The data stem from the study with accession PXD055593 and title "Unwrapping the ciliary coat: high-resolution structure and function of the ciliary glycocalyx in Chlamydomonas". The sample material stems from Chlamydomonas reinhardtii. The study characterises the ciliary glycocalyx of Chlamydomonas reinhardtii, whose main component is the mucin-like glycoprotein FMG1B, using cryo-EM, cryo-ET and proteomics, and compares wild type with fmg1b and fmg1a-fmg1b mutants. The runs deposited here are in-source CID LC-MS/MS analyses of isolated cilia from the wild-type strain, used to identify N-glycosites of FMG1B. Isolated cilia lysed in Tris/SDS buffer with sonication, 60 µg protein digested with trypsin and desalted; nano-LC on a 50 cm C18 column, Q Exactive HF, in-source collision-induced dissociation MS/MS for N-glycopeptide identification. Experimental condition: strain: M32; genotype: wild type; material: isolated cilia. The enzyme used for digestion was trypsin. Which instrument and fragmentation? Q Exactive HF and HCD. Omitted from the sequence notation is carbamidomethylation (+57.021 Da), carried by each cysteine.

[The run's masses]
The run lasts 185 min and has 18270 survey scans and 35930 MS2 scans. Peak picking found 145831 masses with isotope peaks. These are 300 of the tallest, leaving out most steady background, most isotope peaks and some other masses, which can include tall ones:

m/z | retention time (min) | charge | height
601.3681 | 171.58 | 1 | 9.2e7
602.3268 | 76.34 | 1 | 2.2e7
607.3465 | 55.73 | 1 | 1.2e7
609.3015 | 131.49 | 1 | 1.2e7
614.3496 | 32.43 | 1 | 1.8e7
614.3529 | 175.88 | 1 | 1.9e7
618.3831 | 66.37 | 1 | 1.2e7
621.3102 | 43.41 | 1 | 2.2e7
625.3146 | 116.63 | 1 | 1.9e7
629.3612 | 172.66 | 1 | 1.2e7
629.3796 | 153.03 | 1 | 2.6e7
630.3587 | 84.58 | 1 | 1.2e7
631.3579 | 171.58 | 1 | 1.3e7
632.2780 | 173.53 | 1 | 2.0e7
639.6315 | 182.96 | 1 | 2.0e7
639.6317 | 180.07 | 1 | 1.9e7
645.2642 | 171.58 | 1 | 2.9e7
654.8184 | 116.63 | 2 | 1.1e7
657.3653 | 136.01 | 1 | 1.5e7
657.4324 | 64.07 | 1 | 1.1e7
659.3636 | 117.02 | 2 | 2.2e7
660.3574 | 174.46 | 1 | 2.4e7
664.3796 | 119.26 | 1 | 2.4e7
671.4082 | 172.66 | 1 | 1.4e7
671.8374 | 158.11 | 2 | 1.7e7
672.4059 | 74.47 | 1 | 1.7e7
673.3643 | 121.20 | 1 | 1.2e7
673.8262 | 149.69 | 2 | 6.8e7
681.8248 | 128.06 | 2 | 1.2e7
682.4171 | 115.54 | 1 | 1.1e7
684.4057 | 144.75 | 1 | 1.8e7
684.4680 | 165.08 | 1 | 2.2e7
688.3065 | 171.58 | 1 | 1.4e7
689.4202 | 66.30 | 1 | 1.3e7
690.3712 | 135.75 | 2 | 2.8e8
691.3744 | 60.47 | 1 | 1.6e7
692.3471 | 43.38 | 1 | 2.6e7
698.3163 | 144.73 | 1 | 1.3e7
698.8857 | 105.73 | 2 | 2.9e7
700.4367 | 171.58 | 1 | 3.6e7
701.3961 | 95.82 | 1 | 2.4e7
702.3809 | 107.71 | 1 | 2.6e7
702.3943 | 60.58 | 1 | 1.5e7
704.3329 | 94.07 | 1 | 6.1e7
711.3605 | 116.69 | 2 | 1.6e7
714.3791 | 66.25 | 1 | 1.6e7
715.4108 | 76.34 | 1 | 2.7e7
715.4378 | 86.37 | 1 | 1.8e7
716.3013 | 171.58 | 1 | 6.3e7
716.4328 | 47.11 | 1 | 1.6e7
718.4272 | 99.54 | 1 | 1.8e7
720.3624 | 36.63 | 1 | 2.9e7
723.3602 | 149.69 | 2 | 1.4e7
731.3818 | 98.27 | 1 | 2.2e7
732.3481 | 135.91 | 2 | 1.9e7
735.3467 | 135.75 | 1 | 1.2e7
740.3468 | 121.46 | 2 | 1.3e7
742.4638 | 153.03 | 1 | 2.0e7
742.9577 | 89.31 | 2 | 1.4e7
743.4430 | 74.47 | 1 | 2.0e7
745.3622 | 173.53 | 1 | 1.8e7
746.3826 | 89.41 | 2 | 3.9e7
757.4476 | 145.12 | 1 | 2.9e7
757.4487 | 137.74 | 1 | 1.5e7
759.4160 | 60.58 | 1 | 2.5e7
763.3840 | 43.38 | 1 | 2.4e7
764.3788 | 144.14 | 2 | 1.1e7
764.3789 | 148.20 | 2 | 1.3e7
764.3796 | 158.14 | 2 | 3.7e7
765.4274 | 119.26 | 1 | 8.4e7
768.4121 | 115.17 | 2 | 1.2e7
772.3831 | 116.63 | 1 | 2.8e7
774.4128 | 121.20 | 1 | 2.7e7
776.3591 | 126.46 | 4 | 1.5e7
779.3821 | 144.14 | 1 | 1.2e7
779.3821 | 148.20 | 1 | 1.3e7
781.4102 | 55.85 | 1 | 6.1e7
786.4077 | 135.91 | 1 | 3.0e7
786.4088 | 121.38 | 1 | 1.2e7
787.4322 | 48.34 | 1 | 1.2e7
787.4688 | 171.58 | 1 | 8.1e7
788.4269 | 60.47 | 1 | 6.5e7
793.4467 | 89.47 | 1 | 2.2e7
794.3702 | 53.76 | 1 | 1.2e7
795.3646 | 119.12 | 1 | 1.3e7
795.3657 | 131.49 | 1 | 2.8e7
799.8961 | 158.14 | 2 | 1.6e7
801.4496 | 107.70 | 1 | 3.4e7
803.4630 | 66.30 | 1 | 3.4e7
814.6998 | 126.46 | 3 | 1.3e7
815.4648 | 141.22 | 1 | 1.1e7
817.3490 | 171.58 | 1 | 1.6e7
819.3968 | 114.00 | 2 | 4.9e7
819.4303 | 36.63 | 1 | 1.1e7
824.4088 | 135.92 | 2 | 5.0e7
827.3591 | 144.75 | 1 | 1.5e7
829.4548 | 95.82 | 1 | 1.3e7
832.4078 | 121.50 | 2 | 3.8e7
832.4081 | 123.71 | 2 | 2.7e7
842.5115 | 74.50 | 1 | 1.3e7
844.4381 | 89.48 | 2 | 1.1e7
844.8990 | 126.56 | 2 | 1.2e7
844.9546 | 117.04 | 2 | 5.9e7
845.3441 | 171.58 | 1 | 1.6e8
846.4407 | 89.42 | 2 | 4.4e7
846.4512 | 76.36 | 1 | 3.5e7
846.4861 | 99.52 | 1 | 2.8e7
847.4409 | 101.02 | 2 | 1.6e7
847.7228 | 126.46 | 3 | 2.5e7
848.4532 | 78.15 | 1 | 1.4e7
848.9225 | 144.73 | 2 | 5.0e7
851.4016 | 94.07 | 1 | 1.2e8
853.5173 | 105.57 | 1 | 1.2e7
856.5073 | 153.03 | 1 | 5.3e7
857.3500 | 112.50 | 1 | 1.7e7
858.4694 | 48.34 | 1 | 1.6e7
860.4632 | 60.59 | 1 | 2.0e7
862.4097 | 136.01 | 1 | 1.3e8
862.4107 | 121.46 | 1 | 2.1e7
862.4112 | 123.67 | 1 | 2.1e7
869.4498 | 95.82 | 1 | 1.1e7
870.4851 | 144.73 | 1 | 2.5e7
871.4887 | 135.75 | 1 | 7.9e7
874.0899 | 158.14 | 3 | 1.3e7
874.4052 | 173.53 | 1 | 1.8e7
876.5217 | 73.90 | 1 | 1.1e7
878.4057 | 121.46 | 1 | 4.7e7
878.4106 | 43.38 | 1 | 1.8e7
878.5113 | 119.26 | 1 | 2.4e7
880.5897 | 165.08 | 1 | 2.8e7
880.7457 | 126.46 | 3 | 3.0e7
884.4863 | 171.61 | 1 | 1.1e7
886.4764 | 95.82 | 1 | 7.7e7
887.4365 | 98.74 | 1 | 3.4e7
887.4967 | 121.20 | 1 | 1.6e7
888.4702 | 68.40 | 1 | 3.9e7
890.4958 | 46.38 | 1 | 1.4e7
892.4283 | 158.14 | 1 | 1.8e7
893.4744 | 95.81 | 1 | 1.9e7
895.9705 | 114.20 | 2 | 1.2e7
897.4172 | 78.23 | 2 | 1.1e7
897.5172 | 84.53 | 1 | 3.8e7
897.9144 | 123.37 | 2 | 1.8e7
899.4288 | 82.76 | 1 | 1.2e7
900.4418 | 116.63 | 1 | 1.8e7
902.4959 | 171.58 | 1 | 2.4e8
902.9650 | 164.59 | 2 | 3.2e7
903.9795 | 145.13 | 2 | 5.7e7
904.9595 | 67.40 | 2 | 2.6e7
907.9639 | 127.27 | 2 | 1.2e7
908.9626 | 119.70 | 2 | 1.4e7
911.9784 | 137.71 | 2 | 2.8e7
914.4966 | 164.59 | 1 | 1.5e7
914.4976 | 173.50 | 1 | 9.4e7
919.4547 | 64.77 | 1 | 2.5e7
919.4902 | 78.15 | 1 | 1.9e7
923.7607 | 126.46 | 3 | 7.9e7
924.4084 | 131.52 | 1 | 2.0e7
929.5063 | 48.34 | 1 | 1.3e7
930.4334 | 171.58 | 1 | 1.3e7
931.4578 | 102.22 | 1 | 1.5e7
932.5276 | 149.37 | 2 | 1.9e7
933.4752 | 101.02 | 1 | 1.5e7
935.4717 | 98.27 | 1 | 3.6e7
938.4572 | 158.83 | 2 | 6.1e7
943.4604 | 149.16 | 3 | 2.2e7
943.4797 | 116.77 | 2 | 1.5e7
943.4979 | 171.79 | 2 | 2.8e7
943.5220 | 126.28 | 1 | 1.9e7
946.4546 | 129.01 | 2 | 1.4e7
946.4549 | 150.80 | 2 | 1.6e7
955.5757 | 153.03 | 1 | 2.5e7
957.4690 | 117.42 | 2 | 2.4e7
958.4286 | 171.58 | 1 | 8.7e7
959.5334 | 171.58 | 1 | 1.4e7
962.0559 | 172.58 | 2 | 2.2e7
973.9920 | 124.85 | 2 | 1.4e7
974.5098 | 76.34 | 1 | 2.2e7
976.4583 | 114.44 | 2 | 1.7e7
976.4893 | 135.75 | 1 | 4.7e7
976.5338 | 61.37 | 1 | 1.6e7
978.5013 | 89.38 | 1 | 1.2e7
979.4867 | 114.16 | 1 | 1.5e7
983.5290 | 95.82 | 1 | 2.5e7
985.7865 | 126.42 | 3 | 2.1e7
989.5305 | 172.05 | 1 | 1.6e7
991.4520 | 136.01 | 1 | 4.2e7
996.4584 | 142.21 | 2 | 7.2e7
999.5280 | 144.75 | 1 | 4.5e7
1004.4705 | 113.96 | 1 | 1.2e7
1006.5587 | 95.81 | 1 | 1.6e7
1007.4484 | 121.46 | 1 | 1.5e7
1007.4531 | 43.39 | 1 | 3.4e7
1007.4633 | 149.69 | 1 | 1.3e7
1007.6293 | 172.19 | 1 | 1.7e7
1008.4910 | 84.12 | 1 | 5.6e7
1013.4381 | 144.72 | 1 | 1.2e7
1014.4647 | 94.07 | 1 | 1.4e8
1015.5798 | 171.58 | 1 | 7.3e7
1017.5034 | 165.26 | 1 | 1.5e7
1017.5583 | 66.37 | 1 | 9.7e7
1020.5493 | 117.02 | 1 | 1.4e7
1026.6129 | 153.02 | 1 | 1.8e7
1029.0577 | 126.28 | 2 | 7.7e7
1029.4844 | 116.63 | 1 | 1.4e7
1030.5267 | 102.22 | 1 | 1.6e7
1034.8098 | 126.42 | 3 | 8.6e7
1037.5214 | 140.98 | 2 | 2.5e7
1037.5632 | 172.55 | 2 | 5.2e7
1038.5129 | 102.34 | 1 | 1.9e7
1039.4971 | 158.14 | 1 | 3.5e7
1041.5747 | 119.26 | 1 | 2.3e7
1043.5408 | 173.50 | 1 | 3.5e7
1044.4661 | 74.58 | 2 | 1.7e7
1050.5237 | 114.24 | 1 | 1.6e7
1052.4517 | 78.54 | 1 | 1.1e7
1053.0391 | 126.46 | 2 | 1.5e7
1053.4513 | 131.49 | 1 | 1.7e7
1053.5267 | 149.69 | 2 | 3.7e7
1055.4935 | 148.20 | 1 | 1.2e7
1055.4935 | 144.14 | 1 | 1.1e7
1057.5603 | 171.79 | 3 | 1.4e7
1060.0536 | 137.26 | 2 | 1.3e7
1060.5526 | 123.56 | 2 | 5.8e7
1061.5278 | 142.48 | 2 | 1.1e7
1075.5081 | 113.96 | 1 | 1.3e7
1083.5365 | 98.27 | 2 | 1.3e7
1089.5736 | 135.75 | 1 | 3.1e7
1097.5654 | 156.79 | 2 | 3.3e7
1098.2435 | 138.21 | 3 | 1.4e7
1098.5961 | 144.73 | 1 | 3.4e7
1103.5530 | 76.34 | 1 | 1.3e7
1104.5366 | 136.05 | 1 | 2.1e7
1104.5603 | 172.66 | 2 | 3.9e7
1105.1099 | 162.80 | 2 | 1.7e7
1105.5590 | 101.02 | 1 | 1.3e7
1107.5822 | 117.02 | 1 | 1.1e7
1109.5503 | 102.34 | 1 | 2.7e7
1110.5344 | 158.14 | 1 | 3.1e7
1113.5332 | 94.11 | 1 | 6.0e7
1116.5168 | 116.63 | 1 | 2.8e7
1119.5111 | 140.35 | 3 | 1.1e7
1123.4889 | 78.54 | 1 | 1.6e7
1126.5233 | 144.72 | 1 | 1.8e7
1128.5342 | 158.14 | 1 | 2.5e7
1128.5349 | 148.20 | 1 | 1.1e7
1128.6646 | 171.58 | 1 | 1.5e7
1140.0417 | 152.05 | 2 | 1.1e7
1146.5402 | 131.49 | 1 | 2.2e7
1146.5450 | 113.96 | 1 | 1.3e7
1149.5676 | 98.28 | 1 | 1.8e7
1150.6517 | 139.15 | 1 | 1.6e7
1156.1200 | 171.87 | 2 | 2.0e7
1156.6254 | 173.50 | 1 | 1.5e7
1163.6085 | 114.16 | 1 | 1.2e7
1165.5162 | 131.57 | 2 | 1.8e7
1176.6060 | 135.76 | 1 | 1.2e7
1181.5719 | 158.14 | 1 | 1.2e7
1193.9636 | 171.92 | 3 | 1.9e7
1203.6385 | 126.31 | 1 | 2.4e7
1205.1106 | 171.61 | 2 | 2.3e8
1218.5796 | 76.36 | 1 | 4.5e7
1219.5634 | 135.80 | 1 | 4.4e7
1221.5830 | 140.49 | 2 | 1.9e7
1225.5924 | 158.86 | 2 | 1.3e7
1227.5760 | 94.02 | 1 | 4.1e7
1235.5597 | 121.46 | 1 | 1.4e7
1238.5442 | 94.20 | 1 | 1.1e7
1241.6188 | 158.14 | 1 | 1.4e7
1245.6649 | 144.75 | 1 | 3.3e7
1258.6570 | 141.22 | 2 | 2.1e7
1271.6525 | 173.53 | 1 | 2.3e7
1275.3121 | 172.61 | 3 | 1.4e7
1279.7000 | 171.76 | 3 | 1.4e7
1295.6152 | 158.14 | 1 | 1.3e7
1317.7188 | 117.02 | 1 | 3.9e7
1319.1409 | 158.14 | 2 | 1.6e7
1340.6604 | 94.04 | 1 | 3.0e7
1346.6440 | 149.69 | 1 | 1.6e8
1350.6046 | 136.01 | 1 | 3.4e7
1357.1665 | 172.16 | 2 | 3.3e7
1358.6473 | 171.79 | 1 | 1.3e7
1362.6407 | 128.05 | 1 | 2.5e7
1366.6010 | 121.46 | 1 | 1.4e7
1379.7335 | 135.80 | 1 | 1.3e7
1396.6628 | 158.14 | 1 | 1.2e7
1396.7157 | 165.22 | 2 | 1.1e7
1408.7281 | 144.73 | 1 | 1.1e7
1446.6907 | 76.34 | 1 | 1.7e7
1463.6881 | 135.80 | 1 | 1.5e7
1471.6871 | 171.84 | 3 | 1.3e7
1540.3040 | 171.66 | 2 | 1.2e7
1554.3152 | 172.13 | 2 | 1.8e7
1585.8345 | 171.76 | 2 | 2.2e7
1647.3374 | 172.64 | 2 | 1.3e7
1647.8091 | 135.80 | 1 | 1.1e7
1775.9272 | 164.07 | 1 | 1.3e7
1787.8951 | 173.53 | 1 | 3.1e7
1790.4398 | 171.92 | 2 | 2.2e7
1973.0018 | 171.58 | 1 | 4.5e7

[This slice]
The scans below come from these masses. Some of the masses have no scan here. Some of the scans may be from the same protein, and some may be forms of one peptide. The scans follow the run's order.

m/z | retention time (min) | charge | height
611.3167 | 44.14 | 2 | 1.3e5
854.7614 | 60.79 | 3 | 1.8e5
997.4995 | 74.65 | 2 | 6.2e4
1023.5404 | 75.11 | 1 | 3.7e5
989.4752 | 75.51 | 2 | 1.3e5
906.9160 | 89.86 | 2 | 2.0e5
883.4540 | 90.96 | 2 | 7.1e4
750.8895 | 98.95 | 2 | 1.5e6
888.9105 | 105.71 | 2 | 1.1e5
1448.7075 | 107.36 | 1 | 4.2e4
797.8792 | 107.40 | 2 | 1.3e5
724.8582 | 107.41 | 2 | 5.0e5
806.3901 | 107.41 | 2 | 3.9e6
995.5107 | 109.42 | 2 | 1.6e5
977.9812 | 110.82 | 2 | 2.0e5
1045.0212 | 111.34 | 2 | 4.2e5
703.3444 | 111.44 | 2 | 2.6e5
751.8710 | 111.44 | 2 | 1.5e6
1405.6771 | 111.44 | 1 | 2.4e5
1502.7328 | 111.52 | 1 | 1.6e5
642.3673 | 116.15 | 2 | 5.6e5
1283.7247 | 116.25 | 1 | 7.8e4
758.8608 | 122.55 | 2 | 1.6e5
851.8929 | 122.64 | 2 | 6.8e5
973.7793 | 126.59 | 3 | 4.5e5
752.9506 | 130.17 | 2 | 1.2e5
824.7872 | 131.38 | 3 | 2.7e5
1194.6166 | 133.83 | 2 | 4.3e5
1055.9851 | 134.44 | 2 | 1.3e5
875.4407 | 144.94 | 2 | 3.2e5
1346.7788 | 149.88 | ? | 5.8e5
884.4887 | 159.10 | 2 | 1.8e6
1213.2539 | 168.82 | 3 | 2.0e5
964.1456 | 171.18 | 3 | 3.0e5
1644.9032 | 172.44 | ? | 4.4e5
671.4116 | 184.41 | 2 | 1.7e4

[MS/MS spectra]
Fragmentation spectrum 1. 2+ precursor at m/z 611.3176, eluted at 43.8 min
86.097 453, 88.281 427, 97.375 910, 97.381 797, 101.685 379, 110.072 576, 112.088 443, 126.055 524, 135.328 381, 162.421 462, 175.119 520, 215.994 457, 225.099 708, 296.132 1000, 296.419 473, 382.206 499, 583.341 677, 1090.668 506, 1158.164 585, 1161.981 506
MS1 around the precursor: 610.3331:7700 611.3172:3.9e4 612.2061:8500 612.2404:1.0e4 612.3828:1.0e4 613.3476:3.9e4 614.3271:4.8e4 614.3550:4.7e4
First choice: no confident match

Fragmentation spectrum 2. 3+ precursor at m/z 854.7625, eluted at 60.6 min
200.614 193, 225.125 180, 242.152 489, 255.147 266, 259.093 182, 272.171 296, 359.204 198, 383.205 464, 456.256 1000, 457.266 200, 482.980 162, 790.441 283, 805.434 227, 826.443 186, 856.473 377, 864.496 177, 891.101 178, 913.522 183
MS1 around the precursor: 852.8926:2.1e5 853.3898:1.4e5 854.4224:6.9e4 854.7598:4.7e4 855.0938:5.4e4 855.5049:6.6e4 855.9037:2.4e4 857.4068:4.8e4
First choice: IQKEELQYGVSNSNDGTNKPSPR isolated at M+1 (prob. 55%); alternatively other (prob. 45%)
From: Uncharacterized protein (CHLRE_11g468850v5, A0A2K3D882), if the peptide is right
Fragment assignments: 456.256 is y4 | 242.152 is b2 | 856.473 is y8 | 272.171 is y2 | 255.147 is y2-NH3 | 359.204 is y3 | 259.093 is EE internal | 225.125 is b2-NH3

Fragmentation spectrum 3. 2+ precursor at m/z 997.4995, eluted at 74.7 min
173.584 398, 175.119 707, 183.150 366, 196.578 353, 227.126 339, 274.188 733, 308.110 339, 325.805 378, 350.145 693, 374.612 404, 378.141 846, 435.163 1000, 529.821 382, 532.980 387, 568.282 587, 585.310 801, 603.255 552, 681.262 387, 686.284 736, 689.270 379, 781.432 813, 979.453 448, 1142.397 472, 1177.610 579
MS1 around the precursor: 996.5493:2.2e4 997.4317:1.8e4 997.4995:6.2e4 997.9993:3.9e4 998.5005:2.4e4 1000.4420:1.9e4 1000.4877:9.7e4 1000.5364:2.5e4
First choice: (-17.03)-QEHGPATIGGPGQPVPQGQR (prob. 90%)
From: 1,3-beta-glucan synthase (CHLRE_13g574900v5, A0A2K3CZX6)
Fragment assignments: 435.163 is b4 | 378.141 is b3 | 781.432 is y7 | 585.310 is y5 | 686.284 is b7-H2O | 175.119 is y1 | 350.145 is a3 | 568.282 is y5-NH3 | 1177.610 is y12 | 603.255 is b6

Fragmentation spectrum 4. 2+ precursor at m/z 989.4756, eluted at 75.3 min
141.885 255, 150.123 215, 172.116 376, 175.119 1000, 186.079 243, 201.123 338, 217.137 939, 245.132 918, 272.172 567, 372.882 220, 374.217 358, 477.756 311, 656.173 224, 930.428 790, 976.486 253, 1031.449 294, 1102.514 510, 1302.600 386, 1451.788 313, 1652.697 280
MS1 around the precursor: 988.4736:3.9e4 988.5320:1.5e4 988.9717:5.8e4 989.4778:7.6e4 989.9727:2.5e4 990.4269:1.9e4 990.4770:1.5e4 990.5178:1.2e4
First choice: MLVTTEAEATPNSEEAQR isolated at M+1 (prob. 90%)
From: 1,3-beta-glucan synthase (CHLRE_13g574900v5, A0A2K3CZX6)
Fragment assignments: 175.119 is y1 | 217.137 is a2 | 245.132 is b2 | 930.428 is y8 | 1102.514 is y10 | 1302.600 is y12 | 374.217 is y3 | 201.123 is VT internal

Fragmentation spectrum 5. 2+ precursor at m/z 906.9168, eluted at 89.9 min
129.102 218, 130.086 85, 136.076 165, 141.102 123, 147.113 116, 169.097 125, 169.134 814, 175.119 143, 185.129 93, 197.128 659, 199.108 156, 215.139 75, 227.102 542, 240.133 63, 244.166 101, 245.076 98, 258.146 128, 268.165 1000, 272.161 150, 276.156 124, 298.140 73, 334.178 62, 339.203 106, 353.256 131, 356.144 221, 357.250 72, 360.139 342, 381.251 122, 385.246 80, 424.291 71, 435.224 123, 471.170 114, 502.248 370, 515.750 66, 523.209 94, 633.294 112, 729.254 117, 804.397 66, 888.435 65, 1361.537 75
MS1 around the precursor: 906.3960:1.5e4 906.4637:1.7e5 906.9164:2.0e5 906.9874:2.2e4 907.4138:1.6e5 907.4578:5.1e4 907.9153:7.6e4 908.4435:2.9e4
First choice: PVALAPEEDEEMPEEK (prob. 99%)
From: 1,3-beta-glucan synthase (CHLRE_13g574900v5, A0A2K3CZX6)
Fragment assignments: 268.165 is b3 | 169.134 is a2 | 197.128 is b2 | 227.102 is PE internal | 502.248 is y4 | 356.144 is PEE internal | 129.102 is y1-H2O | 199.108 is PE-CO internal | 353.256 is a4 | 258.146 is y2-H2O | 169.097 is AP internal | 276.156 is y2 | 141.102 is AP-CO internal | 381.251 is b4 | 729.254 is PEEDEE internal | 147.113 is y1 | 471.170 is PEED internal | 633.294 is y5 | 245.076 is ED internal | 185.129 is AL internal | 130.086 is y1-NH3 | 1361.537 is y11 | 298.140 is APE internal

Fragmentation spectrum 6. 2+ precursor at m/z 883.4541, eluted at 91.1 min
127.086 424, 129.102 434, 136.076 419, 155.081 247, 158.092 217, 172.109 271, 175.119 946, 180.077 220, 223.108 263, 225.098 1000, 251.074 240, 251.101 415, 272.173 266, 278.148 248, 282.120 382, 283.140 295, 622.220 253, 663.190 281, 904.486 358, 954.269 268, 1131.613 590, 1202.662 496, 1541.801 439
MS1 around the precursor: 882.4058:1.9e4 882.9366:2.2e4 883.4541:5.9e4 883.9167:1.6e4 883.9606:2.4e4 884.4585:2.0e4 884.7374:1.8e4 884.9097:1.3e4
First choice: SHGPGQAGGLSSAAAAALSR (prob. 90%)
From: UBX domain-containing protein (CHLRE_06g293900v5, A0A2K3DQG3)
Fragment assignments: 225.098 is b2 | 175.119 is y1 | 1131.613 is y13 | 1541.801 is y18 | 127.086 is GP-CO internal | 282.120 is b3 | 904.486 is y10 | 283.140 is PGQ internal | 155.081 is GP internal | 158.092 is y1-NH3

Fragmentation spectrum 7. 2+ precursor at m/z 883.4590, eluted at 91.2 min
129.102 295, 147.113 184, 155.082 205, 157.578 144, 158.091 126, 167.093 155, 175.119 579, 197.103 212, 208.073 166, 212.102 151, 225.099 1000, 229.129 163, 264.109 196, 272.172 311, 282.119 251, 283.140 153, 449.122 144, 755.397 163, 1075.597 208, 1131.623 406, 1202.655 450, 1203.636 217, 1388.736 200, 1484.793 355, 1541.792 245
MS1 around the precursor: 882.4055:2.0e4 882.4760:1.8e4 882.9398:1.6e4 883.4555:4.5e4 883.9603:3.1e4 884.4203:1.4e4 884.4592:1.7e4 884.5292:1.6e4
The same precursor as scan 6 and at about the same time. The peaks in common include that scan's b2, b3, y1, y13 and y18.
First choice: SHGPGQAGGLSSAAAAALSR (prob. 90%)
From: UBX domain-containing protein (CHLRE_06g293900v5, A0A2K3DQG3)
Fragment assignments: 225.099 is b2 | 175.119 is y1 | 1202.655 is y14 | 1131.623 is y13 | 1484.793 is y17 | 282.119 is b3 | 1541.792 is y18 | 197.103 is a2 | 155.082 is GP internal | 264.109 is b3-H2O | 283.140 is PGQ internal | 212.102 is GPG internal | 158.091 is y1-NH3

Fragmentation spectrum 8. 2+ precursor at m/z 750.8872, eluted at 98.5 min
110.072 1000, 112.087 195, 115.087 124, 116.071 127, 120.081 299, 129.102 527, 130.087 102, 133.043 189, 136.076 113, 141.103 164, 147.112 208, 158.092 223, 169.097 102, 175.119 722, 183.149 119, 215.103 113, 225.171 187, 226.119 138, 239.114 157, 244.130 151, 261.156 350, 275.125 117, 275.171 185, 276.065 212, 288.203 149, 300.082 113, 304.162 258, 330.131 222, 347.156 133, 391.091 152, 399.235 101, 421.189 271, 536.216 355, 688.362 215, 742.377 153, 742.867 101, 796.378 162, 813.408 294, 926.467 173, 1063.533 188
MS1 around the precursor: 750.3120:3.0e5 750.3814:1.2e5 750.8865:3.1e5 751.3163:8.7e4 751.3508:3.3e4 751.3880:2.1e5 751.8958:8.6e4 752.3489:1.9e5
First choice: RLEGLEDALAEER (prob. 90%)
From: Uncharacterized protein (CHLRE_11g468850v5, A0A2K3D882)
Fragment assignments: 175.119 is y1 | 813.408 is b7 | 304.162 is y2 | 158.092 is y1-NH3 | 330.131 is AEE internal | 688.362 is y6 | 112.087 is Imm-R-NH3 | 796.378 is b7-NH3 | 742.377 is prec-NH3^2 | 399.235 is b3

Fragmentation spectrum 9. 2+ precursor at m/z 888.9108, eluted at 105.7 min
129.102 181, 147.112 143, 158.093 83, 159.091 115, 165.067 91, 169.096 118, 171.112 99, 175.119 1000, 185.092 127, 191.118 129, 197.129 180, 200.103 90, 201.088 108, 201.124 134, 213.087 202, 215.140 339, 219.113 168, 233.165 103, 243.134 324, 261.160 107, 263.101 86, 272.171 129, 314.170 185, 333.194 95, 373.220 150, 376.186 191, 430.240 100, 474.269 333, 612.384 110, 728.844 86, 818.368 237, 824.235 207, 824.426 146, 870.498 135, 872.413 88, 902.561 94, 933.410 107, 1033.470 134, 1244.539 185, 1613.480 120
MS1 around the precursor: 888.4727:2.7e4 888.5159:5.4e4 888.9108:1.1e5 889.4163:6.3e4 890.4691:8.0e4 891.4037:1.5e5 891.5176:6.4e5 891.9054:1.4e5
First choice: ELAFAPDVDGGDDTPTR isolated at M+1 (prob. 90%)
From: 1,3-beta-glucan synthase (CHLRE_13g574900v5, A0A2K3CZX6)
Fragment assignments: 175.119 is y1 | 215.140 is a2 | 474.269 is y4 | 243.134 is b2 | 818.368 is y8 | 213.087 is PD internal | 1244.539 is y12 | 314.170 is b3 | 219.113 is AF internal | 373.220 is y3 | 191.118 is AF-CO internal | 185.092 is PD-CO internal | 169.096 is AP internal | 158.093 is y1-NH3

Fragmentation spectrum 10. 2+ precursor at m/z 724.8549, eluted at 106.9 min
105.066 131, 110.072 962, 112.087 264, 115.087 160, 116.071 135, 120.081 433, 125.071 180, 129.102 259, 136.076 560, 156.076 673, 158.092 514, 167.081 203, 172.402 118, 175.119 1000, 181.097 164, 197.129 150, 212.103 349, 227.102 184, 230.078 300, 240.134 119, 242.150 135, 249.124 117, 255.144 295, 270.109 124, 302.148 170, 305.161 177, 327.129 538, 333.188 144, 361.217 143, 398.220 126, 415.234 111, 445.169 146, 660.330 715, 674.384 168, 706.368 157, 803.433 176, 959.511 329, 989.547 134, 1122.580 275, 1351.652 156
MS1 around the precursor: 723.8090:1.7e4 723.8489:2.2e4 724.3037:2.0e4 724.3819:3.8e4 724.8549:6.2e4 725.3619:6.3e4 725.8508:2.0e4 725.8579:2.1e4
First choice: PNDYGVELEVSAR (prob. 99%)
From: Uncharacterized protein (CHLRE_13g564400v5, A8HRH3)
Fragment assignments: 175.119 is y1 | 136.076 is Imm-Y | 327.129 is b3 | 158.092 is y1-NH3 | 212.103 is b2 | 959.511 is y9 | 1122.580 is y10 | 112.087 is Imm-R-NH3 | 803.433 is y7 | 674.384 is y6 | 1351.652 is y12 | 333.188 is y3 | 415.234 is y4-NH3

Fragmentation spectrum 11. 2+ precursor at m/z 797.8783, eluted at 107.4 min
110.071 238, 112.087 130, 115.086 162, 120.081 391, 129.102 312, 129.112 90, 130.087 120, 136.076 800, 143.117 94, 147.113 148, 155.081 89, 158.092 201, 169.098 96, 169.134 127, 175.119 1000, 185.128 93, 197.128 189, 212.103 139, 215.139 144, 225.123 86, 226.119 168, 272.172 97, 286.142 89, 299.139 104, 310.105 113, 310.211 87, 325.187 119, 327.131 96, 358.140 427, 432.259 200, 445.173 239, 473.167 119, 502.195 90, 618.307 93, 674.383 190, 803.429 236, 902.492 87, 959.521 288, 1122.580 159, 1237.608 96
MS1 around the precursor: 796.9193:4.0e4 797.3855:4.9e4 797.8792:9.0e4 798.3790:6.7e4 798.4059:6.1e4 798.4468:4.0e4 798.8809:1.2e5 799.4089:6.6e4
Compared with scan 10, this peptide measures about 146.05 Da heavier. The two peak together, so the shorter may have broken off the longer in the ion source. Recurring here: that scan's y1, y6, y7, y9 and y10. Moved by the same mass: that scan's b2 to 358.140 (b3 here), b3 to 473.167 (b4 here).
First choice: YPN(-17.03)DYGVELEVSAR (prob. 70%); alternatively other (prob. 30%)
From: Uncharacterized protein (CHLRE_13g564400v5, A8HRH3), if the peptide is right
Fragment assignments: 175.119 is y1 | 136.076 is Imm-Y | 358.140 is b3 | 959.521 is y9 | 445.173 is a4 | 803.429 is y7 | 158.092 is y1-NH3 | 432.259 is y4 | 674.383 is y6 | 1122.580 is y10 | 112.087 is Imm-R-NH3 | 473.167 is b4 | 310.105 is PN(-17.03)D internal | 1237.608 is y11 | 129.112 is Imm-R | 286.142 is GVE internal | 902.492 is y8

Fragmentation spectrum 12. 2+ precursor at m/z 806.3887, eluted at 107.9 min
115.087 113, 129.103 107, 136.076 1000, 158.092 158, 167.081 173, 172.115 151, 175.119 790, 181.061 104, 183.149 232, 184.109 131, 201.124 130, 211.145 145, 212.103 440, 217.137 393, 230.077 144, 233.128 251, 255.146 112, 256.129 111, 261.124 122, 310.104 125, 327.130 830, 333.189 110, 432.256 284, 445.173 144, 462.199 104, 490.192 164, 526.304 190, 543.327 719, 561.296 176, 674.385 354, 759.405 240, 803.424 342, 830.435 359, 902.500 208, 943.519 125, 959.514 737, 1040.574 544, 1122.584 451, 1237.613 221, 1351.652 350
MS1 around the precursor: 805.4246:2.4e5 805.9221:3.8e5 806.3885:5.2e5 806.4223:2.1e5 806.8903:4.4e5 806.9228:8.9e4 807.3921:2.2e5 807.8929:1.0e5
Compared with scan 10, the neutral mass is about 163.07 Da heavier. The two peak together, so the shorter may have broken off the longer in the ion source. Recurring here: scan 10's y1, y3, y6, y7, y9, y10 and y12. Moved by the same mass: scan 10's b3 to 490.192 (b4 here).
First choice: YPNDYGVELEVSAR (prob. 99%)
From: Uncharacterized protein (CHLRE_13g564400v5, A8HRH3)
Fragment assignments: 136.076 is Imm-Y | 327.130 is PND internal | 175.119 is y1 | 959.514 is y9 | 1122.584 is y10 | 212.103 is PN internal | 674.385 is y6 | 1351.652 is y12 | 803.424 is y7 | 432.256 is y4 | 233.128 is a2 | 1237.613 is y11 | 902.500 is y8 | 561.296 is y5 | 490.192 is b4 | 158.092 is y1-NH3 | 230.077 is ND internal | 184.109 is PN-CO internal | 261.124 is b2 | 333.189 is y3 | 462.199 is a4

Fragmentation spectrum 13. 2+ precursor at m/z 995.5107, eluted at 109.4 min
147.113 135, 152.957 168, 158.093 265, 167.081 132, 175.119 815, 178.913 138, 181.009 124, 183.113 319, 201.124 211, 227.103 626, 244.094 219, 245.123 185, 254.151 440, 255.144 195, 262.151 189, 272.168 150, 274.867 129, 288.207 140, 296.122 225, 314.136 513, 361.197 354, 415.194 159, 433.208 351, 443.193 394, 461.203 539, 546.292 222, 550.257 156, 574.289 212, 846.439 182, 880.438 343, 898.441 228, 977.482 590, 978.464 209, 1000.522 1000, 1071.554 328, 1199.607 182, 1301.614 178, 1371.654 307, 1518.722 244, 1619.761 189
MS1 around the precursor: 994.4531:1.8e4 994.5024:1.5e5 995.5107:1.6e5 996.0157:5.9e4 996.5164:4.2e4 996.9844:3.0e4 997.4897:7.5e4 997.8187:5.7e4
First choice: LSAVTFGDQAPGGGGGGLSVSR (prob. 90%)
From: Polycystin cation channel PKD1/PKD2 domain-containing protein (CHLRE_12g539650v5, A0A2K3D706)
Fragment assignments: 1000.522 is y12 | 175.119 is y1 | 254.151 is b3-H2O | 1071.554 is y13 | 183.113 is b2-H2O | 1371.654 is y16 | 158.093 is y1-NH3 | 1518.722 is y17 | 244.094 is DQ internal | 201.124 is b2 | 1619.761 is y18 | 262.151 is y2 | 245.123 is y2-NH3 | 1199.607 is y14 | 846.439 is y10

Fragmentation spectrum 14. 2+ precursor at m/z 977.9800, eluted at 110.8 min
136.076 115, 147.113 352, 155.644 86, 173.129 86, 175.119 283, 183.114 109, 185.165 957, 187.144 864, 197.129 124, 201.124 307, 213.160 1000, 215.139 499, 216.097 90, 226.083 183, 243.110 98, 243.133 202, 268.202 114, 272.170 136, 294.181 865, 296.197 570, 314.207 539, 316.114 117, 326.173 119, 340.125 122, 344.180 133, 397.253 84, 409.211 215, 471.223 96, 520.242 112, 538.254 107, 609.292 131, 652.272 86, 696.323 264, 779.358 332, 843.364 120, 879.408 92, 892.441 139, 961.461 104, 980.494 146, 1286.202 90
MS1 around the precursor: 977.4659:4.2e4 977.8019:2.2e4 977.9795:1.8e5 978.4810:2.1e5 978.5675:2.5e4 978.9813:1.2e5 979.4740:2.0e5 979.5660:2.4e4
First choice: LVTLENNQSLM(+15.99)SAEDFK (prob. 99%)
From: Uncharacterized protein (CHLRE_13g564400v5, A8HRH3)
Fragment assignments: 213.160 is b2 | 185.165 is a2 | 294.181 is y2 | 187.144 is TL-CO internal | 296.197 is b3-H2O | 314.207 is b3 | 215.139 is TL internal | 147.113 is y1 | 779.358 is y7-CH4SO | 201.124 is VT internal | 696.323 is y6 | 409.211 is y3 | 243.133 is LE internal | 892.441 is y8-CH4SO | 344.180 is TLE internal | 609.292 is y5 | 197.129 is TL-H2O internal | 843.364 is y7 | 326.173 is TLE-H2O internal | 316.114 is AED internal | 520.242 is y4-H2O | 183.114 is VT-H2O internal | 538.254 is y4 | 243.110 is NQ internal | 471.223 is LENN internal | 216.097 is QS internal | 173.129 is VT-CO internal

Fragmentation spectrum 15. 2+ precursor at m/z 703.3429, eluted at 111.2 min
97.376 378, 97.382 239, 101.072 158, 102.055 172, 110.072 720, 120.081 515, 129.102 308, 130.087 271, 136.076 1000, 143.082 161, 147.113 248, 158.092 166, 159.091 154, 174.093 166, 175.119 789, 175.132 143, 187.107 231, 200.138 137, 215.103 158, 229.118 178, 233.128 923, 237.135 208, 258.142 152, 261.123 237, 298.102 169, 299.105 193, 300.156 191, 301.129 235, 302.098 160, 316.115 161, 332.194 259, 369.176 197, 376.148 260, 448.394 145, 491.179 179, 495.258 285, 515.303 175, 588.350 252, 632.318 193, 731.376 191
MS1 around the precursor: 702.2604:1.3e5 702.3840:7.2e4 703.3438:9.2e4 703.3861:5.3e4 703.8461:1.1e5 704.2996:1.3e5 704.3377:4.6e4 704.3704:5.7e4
First choice: PYDDAIVHYGQK (prob. 99%)
From: Uncharacterized protein (CHLRE_13g564400v5, A8HRH3)
Fragment assignments: 136.076 is Imm-Y | 233.128 is a2 | 110.072 is Imm-H | 129.102 is y1-H2O | 495.258 is y4 | 130.087 is y1-NH3 | 376.148 is b3 | 332.194 is y3 | 147.113 is y1 | 261.123 is b2 | 301.129 is HY internal | 237.135 is VH internal | 632.318 is y5 | 300.156 is DAI internal | 731.376 is y6 | 491.179 is b4 | 302.098 is DDA internal | 101.072 is Imm-Q | 258.142 is y2-NH3

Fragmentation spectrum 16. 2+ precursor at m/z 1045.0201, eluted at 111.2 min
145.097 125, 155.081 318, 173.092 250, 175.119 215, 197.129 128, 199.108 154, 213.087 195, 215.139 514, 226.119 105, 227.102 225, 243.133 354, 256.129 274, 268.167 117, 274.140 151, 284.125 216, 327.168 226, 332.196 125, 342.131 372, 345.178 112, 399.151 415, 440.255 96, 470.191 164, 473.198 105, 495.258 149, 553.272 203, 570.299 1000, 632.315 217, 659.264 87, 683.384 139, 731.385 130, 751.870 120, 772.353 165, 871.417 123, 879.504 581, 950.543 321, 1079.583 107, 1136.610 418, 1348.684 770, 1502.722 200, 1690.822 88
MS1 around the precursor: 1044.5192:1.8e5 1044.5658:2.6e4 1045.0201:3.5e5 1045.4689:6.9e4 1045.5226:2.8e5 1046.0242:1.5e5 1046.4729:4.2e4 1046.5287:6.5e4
Against scan 15, this peptide measures about 683.35 Da heavier. Recurring here: that scan's y3, y4, y5 and y6.
First choice: TATALEPPYDDAIVHYGQK (prob. 90%)
From: Uncharacterized protein (CHLRE_13g564400v5, A8HRH3)
Fragment assignments: 155.081 is b2-H2O | 256.129 is b3-H2O | 173.092 is b2 | 327.168 is b4-H2O | 632.315 is y5 | 1502.722 is y13 | 274.140 is b3 | 495.258 is y4 | 731.385 is y6 | 332.196 is y3 | 145.097 is a2 | 751.870 is y13^2 | 345.178 is b4 | 440.255 is b5-H2O | 659.264 is PPYDDA internal

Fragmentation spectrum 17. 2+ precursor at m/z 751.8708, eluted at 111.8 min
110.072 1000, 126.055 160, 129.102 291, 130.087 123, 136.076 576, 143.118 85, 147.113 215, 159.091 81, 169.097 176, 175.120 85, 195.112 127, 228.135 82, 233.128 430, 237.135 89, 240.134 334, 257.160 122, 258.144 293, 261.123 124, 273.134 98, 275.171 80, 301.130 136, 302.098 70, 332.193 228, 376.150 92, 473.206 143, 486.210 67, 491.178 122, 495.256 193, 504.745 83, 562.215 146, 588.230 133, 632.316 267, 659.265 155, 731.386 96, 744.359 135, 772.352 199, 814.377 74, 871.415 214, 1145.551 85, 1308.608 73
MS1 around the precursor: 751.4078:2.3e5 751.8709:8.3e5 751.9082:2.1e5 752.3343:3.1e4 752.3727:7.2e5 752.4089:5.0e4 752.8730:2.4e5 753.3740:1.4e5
Against scan 15, this peptide measures about 97.06 Da heavier. The two peak together, so the shorter may have broken off the longer in the ion source. Recurring here: that scan's y1, y3, y4, y5 and y6. Moved by the same mass: that scan's b3 to 473.206 (b4 here), b4 to 588.230 (b5 here).
First choice: PPYDDAIVHYGQK (prob. 99%)
From: Uncharacterized protein (CHLRE_13g564400v5, A8HRH3)
Fragment assignments: 110.072 is Imm-H | 136.076 is Imm-Y | 233.128 is PY-CO internal | 258.144 is y2-NH3 | 129.102 is y1-H2O | 632.316 is y5 | 332.193 is y3 | 147.113 is y1 | 871.415 is b8 | 772.352 is b7 | 495.256 is y4 | 659.265 is b6 | 562.215 is PYDDA internal | 473.206 is b4 | 301.130 is HY internal | 744.359 is a7 | 588.230 is b5 | 195.112 is b2 | 261.123 is PY internal | 130.087 is y1-NH3 | 491.178 is PYDD internal | 257.160 is y2-H2O | 273.134 is HY-CO internal | 731.386 is y6 | 376.150 is PYD internal | 237.135 is VH internal | 1145.551 is y10 | 504.745 is b9^2 | 275.171 is y2 | 1308.608 is y11 | 302.098 is DDA internal | 486.210 is HYGQ internal

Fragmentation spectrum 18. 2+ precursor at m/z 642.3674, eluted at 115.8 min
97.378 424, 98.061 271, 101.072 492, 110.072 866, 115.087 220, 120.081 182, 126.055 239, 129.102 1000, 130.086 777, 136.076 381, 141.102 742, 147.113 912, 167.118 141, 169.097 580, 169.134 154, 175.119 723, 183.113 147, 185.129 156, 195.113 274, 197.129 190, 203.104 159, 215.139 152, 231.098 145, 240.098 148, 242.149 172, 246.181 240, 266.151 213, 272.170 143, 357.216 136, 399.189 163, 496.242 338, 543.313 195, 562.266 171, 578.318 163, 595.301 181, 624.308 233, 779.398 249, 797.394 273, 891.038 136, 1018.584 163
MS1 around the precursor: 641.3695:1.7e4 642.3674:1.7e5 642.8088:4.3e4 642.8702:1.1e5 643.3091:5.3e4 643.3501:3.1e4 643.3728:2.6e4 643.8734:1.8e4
First choice: PPATEVTTLQVK (prob. 99%)
From: UBX domain-containing protein (CHLRE_06g293900v5, A0A2K3DQG3)
Fragment assignments: 129.102 is y1-H2O | 147.113 is y1 | 130.086 is y1-NH3 | 101.072 is Imm-Q | 496.242 is b5 | 195.113 is b2 | 797.394 is b8 | 779.398 is b8-H2O | 246.181 is y2 | 266.151 is b3 | 595.301 is b6 | 399.189 is PATE internal | 1018.584 is y9 | 167.118 is a2 | 357.216 is y3-NH3

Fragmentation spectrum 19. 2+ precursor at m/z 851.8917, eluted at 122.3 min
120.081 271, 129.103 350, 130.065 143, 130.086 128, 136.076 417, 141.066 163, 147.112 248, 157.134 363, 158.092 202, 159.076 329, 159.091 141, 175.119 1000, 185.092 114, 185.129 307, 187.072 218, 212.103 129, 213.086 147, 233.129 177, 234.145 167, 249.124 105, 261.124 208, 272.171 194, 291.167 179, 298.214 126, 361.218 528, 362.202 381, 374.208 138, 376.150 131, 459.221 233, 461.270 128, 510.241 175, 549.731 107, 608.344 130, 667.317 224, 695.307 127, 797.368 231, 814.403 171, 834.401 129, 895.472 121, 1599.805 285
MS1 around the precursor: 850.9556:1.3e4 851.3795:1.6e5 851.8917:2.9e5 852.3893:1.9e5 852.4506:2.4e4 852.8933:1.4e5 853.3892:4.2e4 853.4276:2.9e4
First choice: GEQTDNYWTFVAGSK (prob. 99%)
From: Uncharacterized protein (CHLRE_13g564400v5, A8HRH3)
Fragment assignments: 136.076 is Imm-Y | 362.202 is y4 | 129.103 is y1-H2O | 159.076 is a2 | 120.081 is Imm-F | 147.112 is y1 | 187.072 is b2 | 291.167 is y3 | 234.145 is y2 | 159.091 is Imm-W | 608.344 is y6 | 461.270 is y5 | 130.086 is y1-NH3 | 895.472 is y8

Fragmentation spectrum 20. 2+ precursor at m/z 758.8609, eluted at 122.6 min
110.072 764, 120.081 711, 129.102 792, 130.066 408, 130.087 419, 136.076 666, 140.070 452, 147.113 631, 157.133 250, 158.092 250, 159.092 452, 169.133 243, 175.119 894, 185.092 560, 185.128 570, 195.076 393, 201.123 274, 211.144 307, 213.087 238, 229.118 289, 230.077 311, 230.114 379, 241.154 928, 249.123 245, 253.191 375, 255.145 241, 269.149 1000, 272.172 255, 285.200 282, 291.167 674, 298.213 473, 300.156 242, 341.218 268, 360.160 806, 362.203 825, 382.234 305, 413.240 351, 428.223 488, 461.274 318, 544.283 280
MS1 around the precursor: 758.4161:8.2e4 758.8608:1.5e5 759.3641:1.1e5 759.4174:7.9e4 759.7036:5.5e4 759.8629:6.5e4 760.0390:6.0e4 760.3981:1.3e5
Compared with scan 19, this peptide measures about 186.06 Da lighter. Shared peaks include that scan's y1, y3, y4 and y5.
First choice: QTDNYWTFVAGSK (prob. 80%); alternatively other (prob. 20%)
From: Uncharacterized protein (CHLRE_13g564400v5, A8HRH3), if the peptide is right
Fragment assignments: 362.203 is y4 | 129.102 is y1-H2O | 120.081 is Imm-F | 291.167 is y3 | 136.076 is Imm-Y | 147.113 is y1 | 159.092 is Imm-W | 130.087 is y1-NH3 | 230.114 is b2 | 461.274 is y5 | 213.087 is b2-NH3

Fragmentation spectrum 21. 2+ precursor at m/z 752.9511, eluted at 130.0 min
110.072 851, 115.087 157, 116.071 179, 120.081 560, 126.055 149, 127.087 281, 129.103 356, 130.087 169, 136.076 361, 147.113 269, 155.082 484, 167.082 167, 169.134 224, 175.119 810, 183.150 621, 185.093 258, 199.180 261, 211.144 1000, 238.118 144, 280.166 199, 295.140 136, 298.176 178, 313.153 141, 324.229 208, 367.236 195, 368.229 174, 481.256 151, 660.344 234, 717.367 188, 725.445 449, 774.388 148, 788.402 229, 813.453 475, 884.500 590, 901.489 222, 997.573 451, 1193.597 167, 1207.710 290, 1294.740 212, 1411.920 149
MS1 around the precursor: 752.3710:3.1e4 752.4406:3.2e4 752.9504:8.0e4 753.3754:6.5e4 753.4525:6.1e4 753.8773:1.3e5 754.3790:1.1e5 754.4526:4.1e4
First choice: LPSPLLASGAAAAPLR (prob. 90%)
From: 1,3-beta-glucan synthase (CHLRE_13g574900v5, A0A2K3CZX6)
Fragment assignments: 211.144 is b2 | 175.119 is y1 | 183.150 is a2 | 884.500 is y10 | 813.453 is y9 | 997.573 is y11 | 1207.710 is y13 | 185.093 is PS internal | 1294.740 is y14 | 324.229 is PLL internal | 280.166 is b3-H2O | 298.176 is b3 | 368.229 is y3-NH3 | 167.082 is PS-H2O internal

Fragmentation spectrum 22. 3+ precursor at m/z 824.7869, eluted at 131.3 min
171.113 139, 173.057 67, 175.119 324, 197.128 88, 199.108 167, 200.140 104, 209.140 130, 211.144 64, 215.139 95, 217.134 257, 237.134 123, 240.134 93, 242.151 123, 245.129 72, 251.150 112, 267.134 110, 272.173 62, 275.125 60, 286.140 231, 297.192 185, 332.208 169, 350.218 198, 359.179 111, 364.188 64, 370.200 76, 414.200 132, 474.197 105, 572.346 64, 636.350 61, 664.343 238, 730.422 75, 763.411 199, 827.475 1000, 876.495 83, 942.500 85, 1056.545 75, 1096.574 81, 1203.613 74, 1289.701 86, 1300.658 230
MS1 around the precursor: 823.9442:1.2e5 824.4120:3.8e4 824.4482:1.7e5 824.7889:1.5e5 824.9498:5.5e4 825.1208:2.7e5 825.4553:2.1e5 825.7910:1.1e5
First choice: DGLQIHVLPAKPFNDPASANVIR (prob. 99%)
From: UBX domain-containing protein (CHLRE_06g293900v5, A0A2K3DQG3)
Fragment assignments: 827.475 is y8 | 175.119 is y1 | 217.134 is PF-CO internal | 664.343 is b6 | 286.140 is b3 | 1300.658 is y12 | 763.411 is b7 | 350.218 is IHV internal | 297.192 is PAK internal | 171.113 is GL internal | 414.200 is b4 | 209.140 is HV-CO internal | 242.151 is LQ internal | 237.134 is HV internal | 251.150 is IH internal | 474.197 is PFND internal | 200.140 is AK internal | 942.500 is y9 | 876.495 is b8 | 730.422 is y7 | 1056.545 is y10 | 1203.613 is y11 | 245.129 is PF internal | 173.057 is b2 | 211.144 is LP internal | 572.346 is y5 | 636.350 is a6

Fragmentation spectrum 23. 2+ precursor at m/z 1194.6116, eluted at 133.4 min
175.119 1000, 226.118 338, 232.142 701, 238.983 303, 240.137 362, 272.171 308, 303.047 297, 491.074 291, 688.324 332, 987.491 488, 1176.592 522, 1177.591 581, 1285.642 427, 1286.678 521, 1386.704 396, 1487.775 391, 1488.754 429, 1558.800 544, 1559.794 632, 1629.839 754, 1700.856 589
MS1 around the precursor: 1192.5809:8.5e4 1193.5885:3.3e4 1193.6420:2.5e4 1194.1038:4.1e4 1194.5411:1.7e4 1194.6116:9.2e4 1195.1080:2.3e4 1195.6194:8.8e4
First choice: LGFGSGPAAAATTGAGLGAVAGEAAEGR isolated at M+1 (prob. 90%)
From: Polycystin cation channel PKD1/PKD2 domain-containing protein (CHLRE_12g539650v5, A0A2K3D706)
Fragment assignments: 175.119 is y1 | 1629.839 is y19 | 232.142 is y2 | 1559.794 is y18+i | 1700.856 is y20 | 1558.800 is y18 | 987.491 is y11 | 1285.642 is y15 | 1386.704 is y16 | 240.137 is PAA internal | 226.118 is GPA internal

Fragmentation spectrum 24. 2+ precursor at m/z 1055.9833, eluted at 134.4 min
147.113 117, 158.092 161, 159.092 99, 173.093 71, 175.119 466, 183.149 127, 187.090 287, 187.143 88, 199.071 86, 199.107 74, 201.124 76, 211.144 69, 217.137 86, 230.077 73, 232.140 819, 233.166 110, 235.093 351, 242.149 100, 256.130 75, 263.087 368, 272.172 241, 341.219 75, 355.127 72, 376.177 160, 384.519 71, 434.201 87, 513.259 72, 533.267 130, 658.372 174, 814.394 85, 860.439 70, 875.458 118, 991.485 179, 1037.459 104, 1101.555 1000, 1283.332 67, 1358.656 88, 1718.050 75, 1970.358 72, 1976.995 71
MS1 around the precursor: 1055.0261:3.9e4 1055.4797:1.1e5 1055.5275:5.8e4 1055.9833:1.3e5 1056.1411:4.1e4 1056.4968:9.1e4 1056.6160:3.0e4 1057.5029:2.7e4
First choice: MMLFDN(+0.98)AADPETGAIVSDGR (prob. 50%); alternatively MMLFDNAADPETGAIVSDGR isolated at M+1 (prob. 40%)
The 1 Da shift has two readings: isotope or deamidation.
From: 1,3-beta-glucan synthase (CHLRE_13g574900v5, A0A2K3CZX6)
Fragment assignments (first sequence): 1101.555 is y11 | 232.140 is y2 | 175.119 is y1 | 263.087 is b2 | 235.093 is a2 | 158.092 is y1-NH3 | 376.177 is b3 | 533.267 is y5 | 875.458 is y9 | 242.149 is GAI internal | 1358.656 is y14 | 434.201 is y4 | 341.219 is GAIV internal

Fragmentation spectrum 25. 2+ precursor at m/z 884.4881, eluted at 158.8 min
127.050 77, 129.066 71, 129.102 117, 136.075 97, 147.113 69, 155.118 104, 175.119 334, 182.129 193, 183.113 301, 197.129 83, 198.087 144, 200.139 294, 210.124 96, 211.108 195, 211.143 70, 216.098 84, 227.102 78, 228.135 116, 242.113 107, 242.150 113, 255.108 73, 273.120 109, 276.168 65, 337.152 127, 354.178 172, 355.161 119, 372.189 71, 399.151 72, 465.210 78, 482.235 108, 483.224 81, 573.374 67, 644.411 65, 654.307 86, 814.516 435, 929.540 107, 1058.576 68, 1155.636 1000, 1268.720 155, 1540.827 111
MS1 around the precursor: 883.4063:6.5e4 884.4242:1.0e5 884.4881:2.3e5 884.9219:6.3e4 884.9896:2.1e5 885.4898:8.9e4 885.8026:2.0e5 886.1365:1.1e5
First choice: QVGSQLPEDGIAALLTR (prob. 99%)
From: Uncharacterized protein (CHLRE_13g564400v5, A8HRH3)
Fragment assignments: 1155.636 is y11 | 814.516 is y8 | 175.119 is y1 | 200.139 is a2 | 211.108 is b2-NH3 | 354.178 is b4-H2O | 1268.720 is y12 | 198.087 is SQ-H2O internal | 355.161 is b4-NH3 | 228.135 is b2 | 242.150 is QL internal | 1540.827 is y15 | 273.120 is GSQ internal | 482.235 is b5-H2O | 929.540 is y9 | 210.124 is b2-H2O | 216.098 is SQ internal | 483.224 is b5-NH3 | 227.102 is PE internal | 255.108 is GSQ-H2O internal | 399.151 is PEDG internal | 372.189 is b4 | 211.143 is LP internal | 1058.576 is y10 | 573.374 is y5 | 276.168 is y2 | 644.411 is y6

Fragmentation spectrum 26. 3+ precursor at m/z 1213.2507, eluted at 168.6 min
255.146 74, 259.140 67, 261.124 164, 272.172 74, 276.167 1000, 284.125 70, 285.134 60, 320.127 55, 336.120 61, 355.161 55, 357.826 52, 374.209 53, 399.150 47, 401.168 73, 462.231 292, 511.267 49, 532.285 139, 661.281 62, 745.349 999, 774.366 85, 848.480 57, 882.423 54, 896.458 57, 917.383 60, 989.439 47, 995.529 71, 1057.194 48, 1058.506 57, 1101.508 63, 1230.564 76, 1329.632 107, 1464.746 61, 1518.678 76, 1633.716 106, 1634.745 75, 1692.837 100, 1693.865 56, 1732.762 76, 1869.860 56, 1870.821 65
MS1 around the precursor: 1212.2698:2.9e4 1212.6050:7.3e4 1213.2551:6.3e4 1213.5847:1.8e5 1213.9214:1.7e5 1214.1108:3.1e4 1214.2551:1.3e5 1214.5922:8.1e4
First choice: VADDPYIHFGDVVQLVHVDTGCVLAGDPADADTR (prob. 90%)
From: Uncharacterized protein (CHLRE_13g564400v5, A8HRH3)
Fragment assignments: 276.167 is y2 | 745.349 is y7 | 462.231 is y4 | 261.124 is PY internal | 1329.632 is b12 | 1633.716 is y16 | 774.366 is b7 | 1518.678 is y15 | 1732.762 is y17 | 1230.564 is b11 | 401.168 is b4 | 284.125 is DPA internal | 259.140 is y2-NH3 | 1101.508 is y11 | 661.281 is b6 | 285.134 is HF internal | 917.383 is y9 | 1058.506 is b9 | 1869.860 is y18 | 355.161 is PADA internal | 320.127 is FGD internal | 374.209 is PYI internal | 511.267 is PYIH internal | 399.150 is ADDP internal

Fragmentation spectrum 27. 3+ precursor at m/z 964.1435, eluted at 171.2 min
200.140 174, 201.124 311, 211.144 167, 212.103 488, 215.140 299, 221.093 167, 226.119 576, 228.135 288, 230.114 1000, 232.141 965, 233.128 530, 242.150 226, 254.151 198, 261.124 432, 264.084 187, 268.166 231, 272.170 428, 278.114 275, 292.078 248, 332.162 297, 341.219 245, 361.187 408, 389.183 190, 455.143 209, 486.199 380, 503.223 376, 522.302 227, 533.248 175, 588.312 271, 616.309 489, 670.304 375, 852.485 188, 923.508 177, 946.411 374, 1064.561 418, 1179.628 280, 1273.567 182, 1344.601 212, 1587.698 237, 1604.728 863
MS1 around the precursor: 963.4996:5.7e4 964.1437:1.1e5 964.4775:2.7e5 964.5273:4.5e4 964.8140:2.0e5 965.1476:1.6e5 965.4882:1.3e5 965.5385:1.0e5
First choice: TQPAGYNIITGAVPYANNVFEHWDGR (prob. 90%)
From: Uncharacterized protein (CHLRE_09g409600v5, A0A2K3DFJ1)
Fragment assignments: 230.114 is b2 | 232.141 is y2 | 1604.728 is y13 | 226.119 is PAG internal | 616.309 is PAGYNI internal | 212.103 is b2-H2O | 361.187 is NVF internal | 503.223 is PAGYN internal | 670.304 is y5 | 946.411 is y7 | 332.162 is PYA internal | 228.135 is GAV internal | 341.219 is NII internal | 1587.698 is y13-NH3 | 268.166 is AVP internal | 1344.601 is y11 | 389.183 is PAGY internal | 1273.567 is y10 | 533.248 is y4

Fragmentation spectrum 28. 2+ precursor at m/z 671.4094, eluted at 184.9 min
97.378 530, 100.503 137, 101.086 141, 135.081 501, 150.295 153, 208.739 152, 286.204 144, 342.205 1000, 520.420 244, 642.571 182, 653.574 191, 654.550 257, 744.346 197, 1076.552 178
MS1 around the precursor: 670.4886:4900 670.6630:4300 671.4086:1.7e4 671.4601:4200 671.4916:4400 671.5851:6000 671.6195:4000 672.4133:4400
First choice: VIELGRTIRER (prob. 60%); alternatively other (prob. 40%)
From: isoleucine--tRNA ligase (CHLRE_16g651750v5, A8J9F3), if the peptide is right
Fragment assignments: 342.205 is b3

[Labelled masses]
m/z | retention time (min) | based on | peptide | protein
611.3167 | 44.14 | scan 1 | unlabelled | -
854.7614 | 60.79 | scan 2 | IQKEELQYGVSNSNDGTNKPSPR isolated at M+1 (uncertain) | Uncharacterized protein (A0A2K3D882), if the peptide is right
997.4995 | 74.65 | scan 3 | (-17.03)-QEHGPATIGGPGQPVPQGQR | 1,3-beta-glucan synthase (A0A2K3CZX6)
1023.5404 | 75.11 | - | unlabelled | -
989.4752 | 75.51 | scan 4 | MLVTTEAEATPNSEEAQR isolated at M+1 | 1,3-beta-glucan synthase (A0A2K3CZX6)
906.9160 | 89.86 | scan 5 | PVALAPEEDEEMPEEK | 1,3-beta-glucan synthase (A0A2K3CZX6)
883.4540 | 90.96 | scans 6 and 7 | SHGPGQAGGLSSAAAAALSR | UBX domain-containing protein (A0A2K3DQG3)
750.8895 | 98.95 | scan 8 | RLEGLEDALAEER | Uncharacterized protein (A0A2K3D882)
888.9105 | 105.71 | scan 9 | ELAFAPDVDGGDDTPTR isolated at M+1 | 1,3-beta-glucan synthase (A0A2K3CZX6)
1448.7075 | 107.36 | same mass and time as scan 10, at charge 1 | PNDYGVELEVSAR | Uncharacterized protein (A8HRH3)
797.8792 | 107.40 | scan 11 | YPN(-17.03)DYGVELEVSAR (uncertain) | Uncharacterized protein (A8HRH3), if the peptide is right
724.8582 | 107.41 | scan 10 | PNDYGVELEVSAR | Uncharacterized protein (A8HRH3)
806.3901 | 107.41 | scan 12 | YPNDYGVELEVSAR | Uncharacterized protein (A8HRH3)
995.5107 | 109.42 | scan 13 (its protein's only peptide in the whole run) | LSAVTFGDQAPGGGGGGLSVSR | Polycystin cation channel PKD1/PKD2 domain-containing protein (A0A2K3D706) (rests on one peptide)
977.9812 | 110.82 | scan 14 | LVTLENNQSLM(+15.99)SAEDFK | Uncharacterized protein (A8HRH3)
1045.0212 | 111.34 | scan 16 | TATALEPPYDDAIVHYGQK | Uncharacterized protein (A8HRH3)
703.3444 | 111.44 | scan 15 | PYDDAIVHYGQK | Uncharacterized protein (A8HRH3)
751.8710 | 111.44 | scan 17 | PPYDDAIVHYGQK | Uncharacterized protein (A8HRH3)
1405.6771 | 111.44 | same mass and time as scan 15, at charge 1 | PYDDAIVHYGQK | Uncharacterized protein (A8HRH3)
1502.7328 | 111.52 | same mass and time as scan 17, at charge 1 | PPYDDAIVHYGQK | Uncharacterized protein (A8HRH3)
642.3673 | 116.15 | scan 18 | PPATEVTTLQVK | UBX domain-containing protein (A0A2K3DQG3)
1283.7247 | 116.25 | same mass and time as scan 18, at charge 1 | PPATEVTTLQVK | UBX domain-containing protein (A0A2K3DQG3)
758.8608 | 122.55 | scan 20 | QTDNYWTFVAGSK (uncertain) | Uncharacterized protein (A8HRH3), if the peptide is right
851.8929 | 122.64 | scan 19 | GEQTDNYWTFVAGSK | Uncharacterized protein (A8HRH3)
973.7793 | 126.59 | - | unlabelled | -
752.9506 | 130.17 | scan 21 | LPSPLLASGAAAAPLR | 1,3-beta-glucan synthase (A0A2K3CZX6)
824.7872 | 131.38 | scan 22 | DGLQIHVLPAKPFNDPASANVIR | UBX domain-containing protein (A0A2K3DQG3)
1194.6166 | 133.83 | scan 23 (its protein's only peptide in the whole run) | LGFGSGPAAAATTGAGLGAVAGEAAEGR isolated at M+1 | Polycystin cation channel PKD1/PKD2 domain-containing protein (A0A2K3D706) (rests on one peptide)
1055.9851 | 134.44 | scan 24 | MMLFDN(+0.98)AADPETGAIVSDGR (uncertain) | 1,3-beta-glucan synthase (A0A2K3CZX6)
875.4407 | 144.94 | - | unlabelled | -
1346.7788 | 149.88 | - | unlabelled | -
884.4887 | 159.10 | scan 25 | QVGSQLPEDGIAALLTR | Uncharacterized protein (A8HRH3)
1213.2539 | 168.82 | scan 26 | VADDPYIHFGDVVQLVHVDTGCVLAGDPADADTR | Uncharacterized protein (A8HRH3)
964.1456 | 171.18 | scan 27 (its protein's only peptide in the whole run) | TQPAGYNIITGAVPYANNVFEHWDGR | Uncharacterized protein (A0A2K3DFJ1) (rests on one peptide)
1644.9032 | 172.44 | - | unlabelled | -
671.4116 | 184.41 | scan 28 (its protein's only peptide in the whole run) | VIELGRTIRER (uncertain) | isoleucine--tRNA ligase (A8J9F3), if the peptide is right (rests on one peptide)

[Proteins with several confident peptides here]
- Scans 3, 4, 5, 9, 21 and 24: 6 peptides of 1,3-beta-glucan synthase (CHLRE_13g574900v5, A0A2K3CZX6). These scans cover residues 170-189, 220-235, 970-989, 1580-1595, 1965-1981 and 2572-2589 of its 3592 residues.
- Scans 6, 7, 18 and 22: 3 peptides of UBX domain-containing protein (CHLRE_06g293900v5, A0A2K3DQG3). These scans cover residues 258-277, 419-441 and 600-611 of its 684 residues.
- Scans 10, 12, 14, 15, 16, 17, 19, 25 and 26: 9 peptides of Uncharacterized protein (CHLRE_13g564400v5, A8HRH3). These scans cover residues 60-93, 126-144, 243-256, 282-296, 335-351 and 356-372 of its 403 residues. Scans 11 and 20 may belong here too.
- Scans 13 and 23: 2 peptides of Polycystin cation channel PKD1/PKD2 domain-containing protein (CHLRE_12g539650v5, A0A2K3D706). These scans cover residues 3411-3432 and 4085-4112 of its 4828 residues.